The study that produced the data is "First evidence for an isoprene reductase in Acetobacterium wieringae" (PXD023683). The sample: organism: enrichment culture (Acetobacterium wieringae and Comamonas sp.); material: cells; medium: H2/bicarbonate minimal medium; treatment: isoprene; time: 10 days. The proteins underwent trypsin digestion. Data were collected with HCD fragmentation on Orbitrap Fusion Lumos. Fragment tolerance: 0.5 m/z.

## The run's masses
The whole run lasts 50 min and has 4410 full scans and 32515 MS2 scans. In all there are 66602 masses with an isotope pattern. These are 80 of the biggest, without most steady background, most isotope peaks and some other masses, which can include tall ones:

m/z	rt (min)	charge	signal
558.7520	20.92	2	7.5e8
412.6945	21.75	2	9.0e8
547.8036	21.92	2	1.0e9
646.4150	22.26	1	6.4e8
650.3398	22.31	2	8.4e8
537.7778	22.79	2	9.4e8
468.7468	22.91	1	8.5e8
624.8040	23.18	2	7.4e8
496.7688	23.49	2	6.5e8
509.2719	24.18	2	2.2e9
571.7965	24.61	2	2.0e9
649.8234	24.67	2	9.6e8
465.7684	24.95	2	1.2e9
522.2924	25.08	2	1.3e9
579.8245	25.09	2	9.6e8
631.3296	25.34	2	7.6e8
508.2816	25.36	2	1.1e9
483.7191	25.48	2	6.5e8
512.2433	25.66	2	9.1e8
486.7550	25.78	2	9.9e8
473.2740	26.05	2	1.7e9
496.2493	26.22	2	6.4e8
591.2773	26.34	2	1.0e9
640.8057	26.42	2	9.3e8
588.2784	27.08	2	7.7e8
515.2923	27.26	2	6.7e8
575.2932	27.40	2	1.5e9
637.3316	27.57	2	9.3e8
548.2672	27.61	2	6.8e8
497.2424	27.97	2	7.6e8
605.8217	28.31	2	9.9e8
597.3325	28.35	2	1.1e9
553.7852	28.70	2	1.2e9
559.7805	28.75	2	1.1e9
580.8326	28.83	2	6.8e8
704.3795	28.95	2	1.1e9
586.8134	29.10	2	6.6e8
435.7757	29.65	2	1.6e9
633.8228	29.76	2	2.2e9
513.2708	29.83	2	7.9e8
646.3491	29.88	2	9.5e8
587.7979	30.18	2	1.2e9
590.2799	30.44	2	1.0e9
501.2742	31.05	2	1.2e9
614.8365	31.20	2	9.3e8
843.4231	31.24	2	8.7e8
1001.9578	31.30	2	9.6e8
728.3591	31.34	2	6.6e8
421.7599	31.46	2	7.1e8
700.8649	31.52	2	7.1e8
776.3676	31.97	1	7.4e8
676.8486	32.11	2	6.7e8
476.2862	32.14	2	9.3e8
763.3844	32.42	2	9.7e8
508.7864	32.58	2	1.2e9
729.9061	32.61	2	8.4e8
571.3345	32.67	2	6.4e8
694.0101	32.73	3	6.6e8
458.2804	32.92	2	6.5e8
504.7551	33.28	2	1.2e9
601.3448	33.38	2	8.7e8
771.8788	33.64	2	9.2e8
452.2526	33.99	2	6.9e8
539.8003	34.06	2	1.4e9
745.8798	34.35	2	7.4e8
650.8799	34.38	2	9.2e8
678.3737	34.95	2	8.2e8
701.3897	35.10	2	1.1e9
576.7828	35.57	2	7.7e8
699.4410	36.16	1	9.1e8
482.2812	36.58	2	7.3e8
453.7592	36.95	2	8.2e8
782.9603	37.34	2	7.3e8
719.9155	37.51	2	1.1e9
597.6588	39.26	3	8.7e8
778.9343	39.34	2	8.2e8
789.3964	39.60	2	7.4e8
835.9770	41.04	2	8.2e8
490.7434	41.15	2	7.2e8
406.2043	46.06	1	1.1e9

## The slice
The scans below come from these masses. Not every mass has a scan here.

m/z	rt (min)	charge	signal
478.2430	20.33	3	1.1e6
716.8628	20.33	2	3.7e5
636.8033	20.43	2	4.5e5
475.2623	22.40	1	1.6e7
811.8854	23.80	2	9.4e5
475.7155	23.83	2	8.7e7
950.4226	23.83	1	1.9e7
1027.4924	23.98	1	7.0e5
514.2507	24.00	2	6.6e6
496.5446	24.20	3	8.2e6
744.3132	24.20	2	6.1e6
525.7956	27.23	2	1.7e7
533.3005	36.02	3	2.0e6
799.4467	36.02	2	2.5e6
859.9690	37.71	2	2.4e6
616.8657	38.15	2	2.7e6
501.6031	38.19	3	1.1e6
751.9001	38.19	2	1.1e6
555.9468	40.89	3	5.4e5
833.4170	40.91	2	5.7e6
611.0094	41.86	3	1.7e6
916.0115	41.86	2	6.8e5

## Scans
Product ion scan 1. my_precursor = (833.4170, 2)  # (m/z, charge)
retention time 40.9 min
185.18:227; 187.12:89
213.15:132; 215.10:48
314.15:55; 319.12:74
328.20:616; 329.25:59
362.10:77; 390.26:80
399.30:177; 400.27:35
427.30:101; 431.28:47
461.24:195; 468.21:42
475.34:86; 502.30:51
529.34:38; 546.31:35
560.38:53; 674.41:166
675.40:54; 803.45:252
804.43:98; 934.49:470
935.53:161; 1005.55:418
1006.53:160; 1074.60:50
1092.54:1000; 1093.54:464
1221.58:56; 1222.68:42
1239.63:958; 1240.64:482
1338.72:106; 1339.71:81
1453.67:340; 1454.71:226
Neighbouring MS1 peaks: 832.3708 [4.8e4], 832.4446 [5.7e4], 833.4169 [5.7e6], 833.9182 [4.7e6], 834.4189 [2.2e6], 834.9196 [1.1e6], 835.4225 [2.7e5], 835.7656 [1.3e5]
Call: LVDVFSAMENVAAGSR
Confidence in the match: confident, 99%
Explained peaks: y3 at 319.12 | y4 at 390.26 | y5 at 461.24 | y6 at 560.38 | y7 at 674.41 | y8 at 803.45 | y9 at 934.49 | y10 at 1005.55 | y11 at 1092.54 | y12 at 1239.63 | y13 at 1338.72 | y14 at 1453.67 | b2 at 213.15 | b3 at 328.20 | b4 at 427.30 | y11-H2O at 1074.60 | y12-H2O at 1221.58 | a2 at 185.18 | a4 at 399.30 | a5 at 546.31 | y7 iso1 at 675.40 | y8 iso1 at 804.43 | y9 iso1 at 935.53 | y10 iso1 at 1006.53 | y11 iso1 at 1093.54 | y12 iso1 at 1240.64 | y13 iso1 at 1339.71 | y14 iso1 at 1454.71

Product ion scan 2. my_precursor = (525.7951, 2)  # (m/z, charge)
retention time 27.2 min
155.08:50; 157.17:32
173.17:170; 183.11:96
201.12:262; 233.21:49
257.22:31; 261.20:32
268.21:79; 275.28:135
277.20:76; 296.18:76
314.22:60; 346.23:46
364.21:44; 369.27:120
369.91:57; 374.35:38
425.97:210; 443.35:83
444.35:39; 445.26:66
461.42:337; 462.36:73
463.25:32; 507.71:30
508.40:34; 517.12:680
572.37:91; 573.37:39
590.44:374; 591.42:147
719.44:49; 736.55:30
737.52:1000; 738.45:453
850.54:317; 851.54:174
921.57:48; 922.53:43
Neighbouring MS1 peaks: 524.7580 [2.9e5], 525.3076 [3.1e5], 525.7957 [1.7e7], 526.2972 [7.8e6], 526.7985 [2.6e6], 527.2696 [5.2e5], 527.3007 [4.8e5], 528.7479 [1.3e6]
Call: EAIFESVKK
Confidence in the match: confident, 99%
Explained peaks: y2 at 275.28 | y3 at 374.35 | y4 at 461.42 | y5 at 590.44 | y6 at 737.52 | y6^2 at 369.27 | y7 at 850.54 | y7^2 at 425.97 | y8 at 921.57 | b2 at 201.12 | b3 at 314.22 | y2-H2O at 257.22 | y6-H2O at 719.44 | b2-H2O at 183.11 | b3-H2O at 296.18 | b5-H2O at 572.37 | a2 at 173.17 | b4-H2O or y4-H2O at 443.35 | precursor-H2O^2 at 517.12 | y4 iso1 at 462.36 | y5 iso1 at 591.42 | y6 iso1 at 738.45 | y7 iso1 at 851.54

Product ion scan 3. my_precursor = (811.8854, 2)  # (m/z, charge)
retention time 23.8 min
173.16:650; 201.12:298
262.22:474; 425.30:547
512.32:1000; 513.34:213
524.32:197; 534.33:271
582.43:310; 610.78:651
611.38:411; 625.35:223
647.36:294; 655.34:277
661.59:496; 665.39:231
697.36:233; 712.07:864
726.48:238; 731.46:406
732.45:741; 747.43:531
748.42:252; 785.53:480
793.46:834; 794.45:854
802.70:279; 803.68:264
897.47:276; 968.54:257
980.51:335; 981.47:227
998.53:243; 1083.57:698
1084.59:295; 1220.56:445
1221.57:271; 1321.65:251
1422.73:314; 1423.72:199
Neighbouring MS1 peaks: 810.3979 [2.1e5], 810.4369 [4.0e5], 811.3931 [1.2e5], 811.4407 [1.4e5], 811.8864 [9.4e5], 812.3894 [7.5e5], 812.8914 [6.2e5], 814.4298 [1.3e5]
Call: TVTTHDNQTISYDK
Confidence in the match: confident, 99%
Explained peaks: y2 at 262.22 | y3 at 425.30 | y4 at 512.32 | y5 at 625.35 | y6 at 726.48 | y8 at 968.54 | y9 at 1083.57 | y10 at 1220.56 | y10^2 at 610.78 | y11 at 1321.65 | y11^2 at 661.59 | y12 at 1422.73 | y12^2 at 712.07 | b2 at 201.12 | b6 at 655.34 | b8 at 897.47 | b9 at 998.53 | b9-H2O at 980.51 | a2 at 173.16 | y4 iso1 at 513.34 | y9 iso1 at 1084.59 | y10 iso1 at 1221.57 | y12 iso1 at 1423.72

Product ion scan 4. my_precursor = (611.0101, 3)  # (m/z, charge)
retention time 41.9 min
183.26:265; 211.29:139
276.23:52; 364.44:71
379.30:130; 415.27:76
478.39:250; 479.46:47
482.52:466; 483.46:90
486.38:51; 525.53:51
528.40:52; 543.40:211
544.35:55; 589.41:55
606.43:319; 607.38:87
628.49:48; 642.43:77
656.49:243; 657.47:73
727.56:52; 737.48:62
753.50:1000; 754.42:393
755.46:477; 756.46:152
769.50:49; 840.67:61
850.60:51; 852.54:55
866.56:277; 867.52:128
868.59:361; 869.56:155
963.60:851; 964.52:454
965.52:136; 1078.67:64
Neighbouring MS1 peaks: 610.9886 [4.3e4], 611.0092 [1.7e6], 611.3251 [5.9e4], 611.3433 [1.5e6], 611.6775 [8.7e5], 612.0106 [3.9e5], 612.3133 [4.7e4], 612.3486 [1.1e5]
Call: VLKDEGLLPIFQVTCR
Confidence in the match: confident, 99%
Explained peaks: y3 at 379.30 | y4 at 478.39 | y5 at 606.43 | y6 at 753.50 | y7 at 866.56 | y8 at 963.60 | y8^2 at 482.52 | b6 at 642.43 | b7 at 755.46 | b8 at 868.59 | b10 at 1078.67 | y5-NH3 at 589.41 | b8-H2O at 850.60 | y4 iso1 at 479.46 | y5 iso1 at 607.38 | y6 iso1 at 754.42 | b7 iso1 at 756.46 | y7 iso1 at 867.52 | b8 iso1 at 869.56 | y8 iso1 at 964.52

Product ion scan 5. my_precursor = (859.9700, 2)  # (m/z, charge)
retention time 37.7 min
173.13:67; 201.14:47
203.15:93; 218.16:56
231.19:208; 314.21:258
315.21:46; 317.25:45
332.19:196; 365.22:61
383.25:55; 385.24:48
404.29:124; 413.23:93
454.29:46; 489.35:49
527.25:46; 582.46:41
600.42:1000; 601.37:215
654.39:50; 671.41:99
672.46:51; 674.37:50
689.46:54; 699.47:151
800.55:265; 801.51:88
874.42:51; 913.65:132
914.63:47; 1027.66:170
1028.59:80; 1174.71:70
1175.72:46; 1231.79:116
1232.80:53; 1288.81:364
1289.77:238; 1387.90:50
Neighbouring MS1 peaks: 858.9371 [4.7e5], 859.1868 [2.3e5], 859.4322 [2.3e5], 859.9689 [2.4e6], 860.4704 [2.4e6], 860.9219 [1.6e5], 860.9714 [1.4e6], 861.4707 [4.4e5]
Call: TETVGGFNLTVPVSVAK
Confidence in the match: confident, 99%
Explained peaks: y2 at 218.16 | y3 at 317.25 | y4 at 404.29 | y6 at 600.42 | y7 at 699.47 | y8 at 800.55 | y9 at 913.65 | y10 at 1027.66 | y11 at 1174.71 | y12 at 1231.79 | y13 at 1288.81 | y14 at 1387.90 | b2 at 231.19 | b3 at 332.19 | y2-NH3 at 201.14 | y6-H2O at 582.46 | b3-H2O at 314.21 | b4-H2O at 413.23 | b6-H2O at 527.25 | b7-H2O at 674.37 | a2 at 203.15 | y6 iso1 at 601.37 | y8 iso1 at 801.51 | y9 iso1 at 914.63 | y10 iso1 at 1028.59 | y11 iso1 at 1175.72 | y12 iso1 at 1232.80 | y13 iso1 at 1289.77

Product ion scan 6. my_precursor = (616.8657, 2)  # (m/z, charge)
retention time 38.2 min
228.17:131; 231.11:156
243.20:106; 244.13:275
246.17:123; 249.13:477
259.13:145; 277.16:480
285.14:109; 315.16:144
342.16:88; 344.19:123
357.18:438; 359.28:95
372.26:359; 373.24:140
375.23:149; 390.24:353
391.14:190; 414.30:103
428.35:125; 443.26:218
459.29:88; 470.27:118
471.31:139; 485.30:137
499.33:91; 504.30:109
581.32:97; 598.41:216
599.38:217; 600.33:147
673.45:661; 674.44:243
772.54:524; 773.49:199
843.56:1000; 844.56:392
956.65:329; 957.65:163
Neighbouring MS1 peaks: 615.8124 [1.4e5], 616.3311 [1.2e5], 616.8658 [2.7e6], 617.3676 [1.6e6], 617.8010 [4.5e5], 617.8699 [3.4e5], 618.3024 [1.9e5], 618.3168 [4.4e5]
Call: EFIAVSNLIVK
Confidence in the match: confident, 99%
Explained peaks: y2 at 246.17 | y3 at 359.28 | y6 at 673.45 | y7 at 772.54 | y8 at 843.56 | y9 at 956.65 | b2 at 277.16 | b3 at 390.24 | y2-H2O at 228.17 | b2-H2O at 259.13 | b3-H2O at 372.26 | b4-H2O at 443.26 | a2 at 249.13 | y6 iso1 at 674.44 | y7 iso1 at 773.49 | y8 iso1 at 844.56 | y9 iso1 at 957.65

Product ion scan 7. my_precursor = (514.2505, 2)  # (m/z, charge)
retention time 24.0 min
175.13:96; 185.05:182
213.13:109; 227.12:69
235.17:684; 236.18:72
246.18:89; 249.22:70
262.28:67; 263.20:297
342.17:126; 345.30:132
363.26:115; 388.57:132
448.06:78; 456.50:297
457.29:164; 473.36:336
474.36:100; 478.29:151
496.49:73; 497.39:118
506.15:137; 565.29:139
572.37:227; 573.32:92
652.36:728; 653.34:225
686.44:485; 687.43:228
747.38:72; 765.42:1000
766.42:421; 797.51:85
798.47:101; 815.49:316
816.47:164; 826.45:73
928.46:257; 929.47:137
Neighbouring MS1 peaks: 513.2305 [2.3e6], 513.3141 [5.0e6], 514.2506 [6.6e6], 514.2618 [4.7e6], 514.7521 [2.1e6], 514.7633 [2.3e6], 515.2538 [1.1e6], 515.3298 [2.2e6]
Call: VYISSDTDK
Confidence in the match: confident, 99%
Explained peaks: y2 at 262.28 | y3 at 363.26 | y4 at 478.29 | y5 at 565.29 | y6 at 652.36 | y7 at 765.42 | y8 at 928.46 | b2 at 263.20 | y3-H2O at 345.30 | y7-H2O at 747.38 | b2-NH3 at 246.18 | a2 at 235.17 | y6 iso1 at 653.34 | y8 iso1 at 929.47

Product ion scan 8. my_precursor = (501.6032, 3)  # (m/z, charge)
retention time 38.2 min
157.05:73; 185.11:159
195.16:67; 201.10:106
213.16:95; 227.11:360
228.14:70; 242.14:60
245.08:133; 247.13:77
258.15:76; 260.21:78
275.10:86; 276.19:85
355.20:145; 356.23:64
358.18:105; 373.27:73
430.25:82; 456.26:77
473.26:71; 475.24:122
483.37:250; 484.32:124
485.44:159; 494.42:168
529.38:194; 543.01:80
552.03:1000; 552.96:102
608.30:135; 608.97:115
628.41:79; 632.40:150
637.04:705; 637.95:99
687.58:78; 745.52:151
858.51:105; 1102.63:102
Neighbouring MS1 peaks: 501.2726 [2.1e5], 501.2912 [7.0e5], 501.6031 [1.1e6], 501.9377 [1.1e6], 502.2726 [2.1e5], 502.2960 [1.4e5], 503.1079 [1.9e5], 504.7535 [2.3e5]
Call: ETGIDELIKEVEK
Confidence in the match: confident, 99%
Explained peaks: y2 at 276.19 | y5 at 632.40 | y6 at 745.52 | y7 at 858.51 | y7^2 at 430.25 | y8^2 at 494.42 | y9 at 1102.63 | y9^2 at 552.03 | y10^2 at 608.30 | y11^2 at 637.04 | y12^2 at 687.58 | b4^2 at 201.10 | y2-H2O at 258.15 | y3-NH3 at 358.18 | y8-H2O^2 at 485.44 | y9-H2O^2 at 543.01 | b2-H2O at 213.16 | a3 at 260.21

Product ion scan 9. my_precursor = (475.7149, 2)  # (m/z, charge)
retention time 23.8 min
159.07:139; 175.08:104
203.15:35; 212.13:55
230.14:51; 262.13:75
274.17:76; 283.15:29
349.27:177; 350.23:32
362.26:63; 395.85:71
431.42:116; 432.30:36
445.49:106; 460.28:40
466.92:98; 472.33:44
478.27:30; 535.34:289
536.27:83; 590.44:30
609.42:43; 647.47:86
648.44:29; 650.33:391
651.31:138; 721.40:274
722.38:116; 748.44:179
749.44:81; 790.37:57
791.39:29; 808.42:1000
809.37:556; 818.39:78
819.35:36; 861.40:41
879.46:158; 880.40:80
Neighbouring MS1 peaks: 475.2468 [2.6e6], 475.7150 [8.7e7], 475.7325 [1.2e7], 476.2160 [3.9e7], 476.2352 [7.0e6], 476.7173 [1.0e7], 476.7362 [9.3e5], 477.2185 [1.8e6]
Call: AASADWSDK
Confidence in the match: confident, 99%
Explained peaks: y2 at 262.13 | y3 at 349.27 | y4 at 535.34 | y5 at 650.33 | y6 at 721.40 | y7 at 808.42 | y8 at 879.46 | b3 at 230.14 | y7-H2O at 790.37 | y8-H2O at 861.40 | y8-H2O^2 at 431.42 | b3-H2O at 212.13 | b4-H2O at 283.15 | precursor-H2O^2 at 466.92 | immonium W at 159.07 | y3 iso1 at 350.23 | y4 iso1 at 536.27 | y5 iso1 at 651.31 | y6 iso1 at 722.38 | y7 iso1 at 809.37 | y8 iso1 at 880.40

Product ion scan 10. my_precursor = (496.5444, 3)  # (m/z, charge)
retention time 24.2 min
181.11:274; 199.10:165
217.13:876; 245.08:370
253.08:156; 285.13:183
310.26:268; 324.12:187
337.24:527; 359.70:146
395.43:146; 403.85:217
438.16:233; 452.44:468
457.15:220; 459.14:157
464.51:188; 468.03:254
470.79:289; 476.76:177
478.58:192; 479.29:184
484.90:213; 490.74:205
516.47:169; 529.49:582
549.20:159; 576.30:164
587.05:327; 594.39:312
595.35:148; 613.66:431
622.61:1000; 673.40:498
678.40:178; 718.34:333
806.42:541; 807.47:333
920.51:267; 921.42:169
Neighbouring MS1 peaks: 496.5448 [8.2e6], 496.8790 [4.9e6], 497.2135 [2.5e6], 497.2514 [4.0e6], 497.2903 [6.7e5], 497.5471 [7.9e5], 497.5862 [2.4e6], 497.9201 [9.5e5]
Call: DEADHNPDHFYK
Confidence in the match: confident, 99%
Explained peaks: y2 at 310.26 | y3 at 457.15 | y4 at 594.39 | y6 at 806.42 | y6^2 at 403.85 | y7 at 920.51 | y8^2 at 529.49 | y9^2 at 587.05 | y10^2 at 622.61 | b2 at 245.08 | b9^2 at 516.47 | y4-H2O at 576.30 | a2 at 217.13 | precursor-H2O^3 at 490.74 | y4 iso1 at 595.35 | y6 iso1 at 807.47 | y7 iso1 at 921.42

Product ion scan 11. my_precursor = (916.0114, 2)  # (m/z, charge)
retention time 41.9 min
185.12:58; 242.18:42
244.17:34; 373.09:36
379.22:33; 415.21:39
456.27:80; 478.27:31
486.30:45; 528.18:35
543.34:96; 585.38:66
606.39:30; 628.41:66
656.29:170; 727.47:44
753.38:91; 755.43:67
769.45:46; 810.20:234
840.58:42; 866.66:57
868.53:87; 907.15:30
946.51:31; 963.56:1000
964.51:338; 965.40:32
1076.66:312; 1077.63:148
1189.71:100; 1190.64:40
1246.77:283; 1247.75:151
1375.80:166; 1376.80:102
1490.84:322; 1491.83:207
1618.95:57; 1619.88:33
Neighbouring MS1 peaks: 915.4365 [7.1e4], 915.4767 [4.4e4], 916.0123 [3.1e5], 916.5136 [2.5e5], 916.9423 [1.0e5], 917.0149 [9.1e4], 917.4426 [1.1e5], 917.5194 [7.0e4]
The same neutral mass as scan 4, at another charge and at about the same time. Shared peaks include scan 4's b7, b8, y3, y4, y5, y6 and y8.
Call: VLKDEGLLPIFQVTCR
Confidence in the match: confident, 99%
Explained peaks: y3 at 379.22 | y4 at 478.27 | y5 at 606.39 | y6 at 753.38 | y8 at 963.56 | y9 at 1076.66 | y10 at 1189.71 | y11 at 1246.77 | y12 at 1375.80 | y13 at 1490.84 | y14 at 1618.95 | y14^2 at 810.20 | b4 at 456.27 | b5 at 585.38 | b7 at 755.43 | b8 at 868.53 | y8-NH3 at 946.51 | a2 at 185.12 | a7 at 727.47 | a8 at 840.58 | precursor-H2O^2 at 907.15 | y8 iso1 at 964.51 | y9 iso1 at 1077.63 | y10 iso1 at 1190.64 | y11 iso1 at 1247.75 | y12 iso1 at 1376.80 | y13 iso1 at 1491.83 | y14 iso1 at 1619.88

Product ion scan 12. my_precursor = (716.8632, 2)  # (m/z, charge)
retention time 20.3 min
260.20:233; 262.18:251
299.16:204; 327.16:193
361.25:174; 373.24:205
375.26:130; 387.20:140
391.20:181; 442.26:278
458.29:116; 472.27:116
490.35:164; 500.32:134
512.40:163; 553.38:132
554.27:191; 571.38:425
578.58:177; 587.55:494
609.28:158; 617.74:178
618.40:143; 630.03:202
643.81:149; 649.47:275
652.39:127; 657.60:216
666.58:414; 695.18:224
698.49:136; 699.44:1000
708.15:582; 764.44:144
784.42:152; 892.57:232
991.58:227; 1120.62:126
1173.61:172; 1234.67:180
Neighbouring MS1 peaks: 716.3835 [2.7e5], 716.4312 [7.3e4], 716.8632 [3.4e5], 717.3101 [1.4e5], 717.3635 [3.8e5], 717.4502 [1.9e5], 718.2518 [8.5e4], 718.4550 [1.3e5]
Call: TPNEVKDHHDIK
Confidence in the match: confident, 99%
Explained peaks: y2 at 260.20 | y3 at 375.26 | y4 at 512.40 | y5 at 649.47 | y6 at 764.44 | y7 at 892.57 | y8 at 991.58 | y9 at 1120.62 | y10 at 1234.67 | y11^2 at 666.58 | b4 at 442.26 | b7 at 784.42 | b10 at 1173.61 | b10^2 at 587.55 | b6-NH3 at 652.39 | precursor-H2O^2 at 708.15

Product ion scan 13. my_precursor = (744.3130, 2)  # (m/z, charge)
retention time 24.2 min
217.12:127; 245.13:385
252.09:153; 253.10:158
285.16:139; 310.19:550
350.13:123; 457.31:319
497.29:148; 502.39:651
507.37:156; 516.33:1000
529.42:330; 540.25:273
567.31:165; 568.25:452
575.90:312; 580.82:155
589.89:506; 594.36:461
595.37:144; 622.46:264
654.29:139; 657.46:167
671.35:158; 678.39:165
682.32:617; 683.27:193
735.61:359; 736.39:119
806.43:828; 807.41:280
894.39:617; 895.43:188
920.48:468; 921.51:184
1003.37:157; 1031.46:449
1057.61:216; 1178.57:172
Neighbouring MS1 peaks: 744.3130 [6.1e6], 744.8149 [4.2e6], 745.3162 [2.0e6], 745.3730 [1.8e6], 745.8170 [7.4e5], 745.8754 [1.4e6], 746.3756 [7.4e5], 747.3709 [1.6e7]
Same neutral mass as scan 10, in a different charge state and at about the same time. Shared peaks include that scan's b9^2, y2, y3, y4, y6, y7, y8^2 and y10^2.
Call: DEADHNPDHFYK
Confidence in the match: confident, 99%
Explained peaks: y2 at 310.19 | y3 at 457.31 | y4 at 594.36 | y6 at 806.43 | y7 at 920.48 | y8 at 1057.61 | y8^2 at 529.42 | y10^2 at 622.46 | b2 at 245.13 | b5 at 568.25 | b6 at 682.32 | b8 at 894.39 | b9 at 1031.46 | b9^2 at 516.33 | b10 at 1178.57 | b10^2 at 589.89 | b11^2 at 671.35 | a2 at 217.12 | a5 at 540.25 | a6 at 654.29 | precursor-H2O^2 at 735.61 | y4 iso1 at 595.37 | b6 iso1 at 683.27 | y6 iso1 at 807.41 | b8 iso1 at 895.43 | y7 iso1 at 921.51

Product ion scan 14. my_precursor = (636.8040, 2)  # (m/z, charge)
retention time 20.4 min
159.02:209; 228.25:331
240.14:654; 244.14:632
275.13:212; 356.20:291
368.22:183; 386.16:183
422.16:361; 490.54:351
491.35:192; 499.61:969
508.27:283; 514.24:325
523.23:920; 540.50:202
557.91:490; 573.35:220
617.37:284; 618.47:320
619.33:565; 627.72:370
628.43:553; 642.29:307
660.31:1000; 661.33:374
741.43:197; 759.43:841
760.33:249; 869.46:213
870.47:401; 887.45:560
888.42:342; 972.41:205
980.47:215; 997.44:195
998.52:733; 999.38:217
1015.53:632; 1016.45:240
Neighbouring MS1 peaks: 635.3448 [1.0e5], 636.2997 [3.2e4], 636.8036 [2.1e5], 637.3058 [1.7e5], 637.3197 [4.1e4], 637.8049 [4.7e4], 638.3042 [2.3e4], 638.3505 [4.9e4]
Call: GTVQQVHTC(cam)DK
Confidence in the match: confident, 99%
Explained peaks: y3 at 422.16 | y4 at 523.23 | y5 at 660.31 | y6 at 759.43 | y7 at 887.45 | y8 at 1015.53 | y8^2 at 508.27 | y9^2 at 557.91 | b2 at 159.02 | b4 at 386.16 | b5 at 514.24 | y6-H2O at 741.43 | y7-H2O at 869.46 | y8-H2O at 997.44 | b3-H2O at 240.14 | b4-H2O at 368.22 | precursor-H2O^2 at 627.72 | y5 iso1 at 661.33 | y6 iso1 at 760.33 | y7 iso1 at 888.42 | y8 iso1 at 1016.45

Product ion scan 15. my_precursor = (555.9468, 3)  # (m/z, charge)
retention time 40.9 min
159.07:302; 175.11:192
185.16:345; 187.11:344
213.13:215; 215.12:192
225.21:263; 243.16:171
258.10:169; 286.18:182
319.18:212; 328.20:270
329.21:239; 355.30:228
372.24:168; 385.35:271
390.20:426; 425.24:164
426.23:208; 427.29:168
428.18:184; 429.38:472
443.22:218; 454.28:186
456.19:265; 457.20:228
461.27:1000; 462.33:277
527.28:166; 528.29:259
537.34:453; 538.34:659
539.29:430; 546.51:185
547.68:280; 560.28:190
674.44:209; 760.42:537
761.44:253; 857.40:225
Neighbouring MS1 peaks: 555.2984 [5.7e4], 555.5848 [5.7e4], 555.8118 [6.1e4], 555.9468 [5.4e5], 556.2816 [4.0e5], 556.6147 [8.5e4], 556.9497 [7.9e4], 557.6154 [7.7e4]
Same neutral mass as scan 1, in a different charge state and at about the same time. Shared peaks include that scan's b2, b3, y3, y4, y5 and y6.
Call: LVDVFSAMENVAAGSR
Confidence in the match: confident, 99%
Explained peaks: y1 at 175.11 | y3 at 319.18 | y4 at 390.20 | y5 at 461.27 | y6 at 560.28 | b2 at 213.13 | b3 at 328.20 | y4-H2O at 372.24 | y5-H2O at 443.22 | a2 at 185.16 | y7 or b13^2 at 674.44 | y5 iso1 at 462.33

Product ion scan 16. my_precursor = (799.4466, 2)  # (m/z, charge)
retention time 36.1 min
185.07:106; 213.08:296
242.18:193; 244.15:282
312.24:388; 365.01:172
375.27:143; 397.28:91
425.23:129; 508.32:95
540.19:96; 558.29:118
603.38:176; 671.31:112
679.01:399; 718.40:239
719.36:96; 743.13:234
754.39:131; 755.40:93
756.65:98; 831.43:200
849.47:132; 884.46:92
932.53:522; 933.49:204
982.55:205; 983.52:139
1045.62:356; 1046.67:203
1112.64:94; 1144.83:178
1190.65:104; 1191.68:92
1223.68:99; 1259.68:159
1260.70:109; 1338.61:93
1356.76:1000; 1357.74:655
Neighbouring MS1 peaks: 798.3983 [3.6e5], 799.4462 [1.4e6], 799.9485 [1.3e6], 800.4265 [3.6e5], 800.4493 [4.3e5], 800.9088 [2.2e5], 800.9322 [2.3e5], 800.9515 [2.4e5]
Call: LKPDVLTLDVEMPK
Confidence in the match: confident, 99%
Explained peaks: y2 at 244.15 | y3 at 375.27 | y5 at 603.38 | y6 at 718.40 | y7 at 831.43 | y8 at 932.53 | y9 at 1045.62 | y11 at 1259.68 | y12 at 1356.76 | y12^2 at 679.01 | y13^2 at 743.13 | b2 at 242.18 | b11 at 1223.68 | y6 iso1 at 719.36 | y8 iso1 at 933.49 | y9 iso1 at 1046.67 | y11 iso1 at 1260.70 | y12 iso1 at 1357.74

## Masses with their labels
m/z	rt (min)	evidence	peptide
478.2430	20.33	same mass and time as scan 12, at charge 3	TPNEVKDHHDIK
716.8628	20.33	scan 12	TPNEVKDHHDIK
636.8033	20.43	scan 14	GTVQQVHTC(cam)DK
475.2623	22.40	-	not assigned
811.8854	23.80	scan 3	TVTTHDNQTISYDK
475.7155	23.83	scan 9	AASADWSDK
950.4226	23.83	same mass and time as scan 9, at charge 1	AASADWSDK
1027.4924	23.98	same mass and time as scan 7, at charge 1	VYISSDTDK
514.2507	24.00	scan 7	VYISSDTDK
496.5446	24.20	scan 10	DEADHNPDHFYK
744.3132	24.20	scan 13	DEADHNPDHFYK
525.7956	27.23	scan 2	EAIFESVKK
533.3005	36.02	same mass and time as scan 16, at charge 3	LKPDVLTLDVEMPK
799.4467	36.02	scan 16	LKPDVLTLDVEMPK
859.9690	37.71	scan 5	TETVGGFNLTVPVSVAK
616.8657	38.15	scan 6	EFIAVSNLIVK
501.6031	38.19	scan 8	ETGIDELIKEVEK
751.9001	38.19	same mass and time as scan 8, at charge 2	ETGIDELIKEVEK
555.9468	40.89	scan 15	LVDVFSAMENVAAGSR
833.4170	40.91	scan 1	LVDVFSAMENVAAGSR
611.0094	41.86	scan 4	VLKDEGLLPIFQVTCR
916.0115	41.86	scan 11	VLKDEGLLPIFQVTCR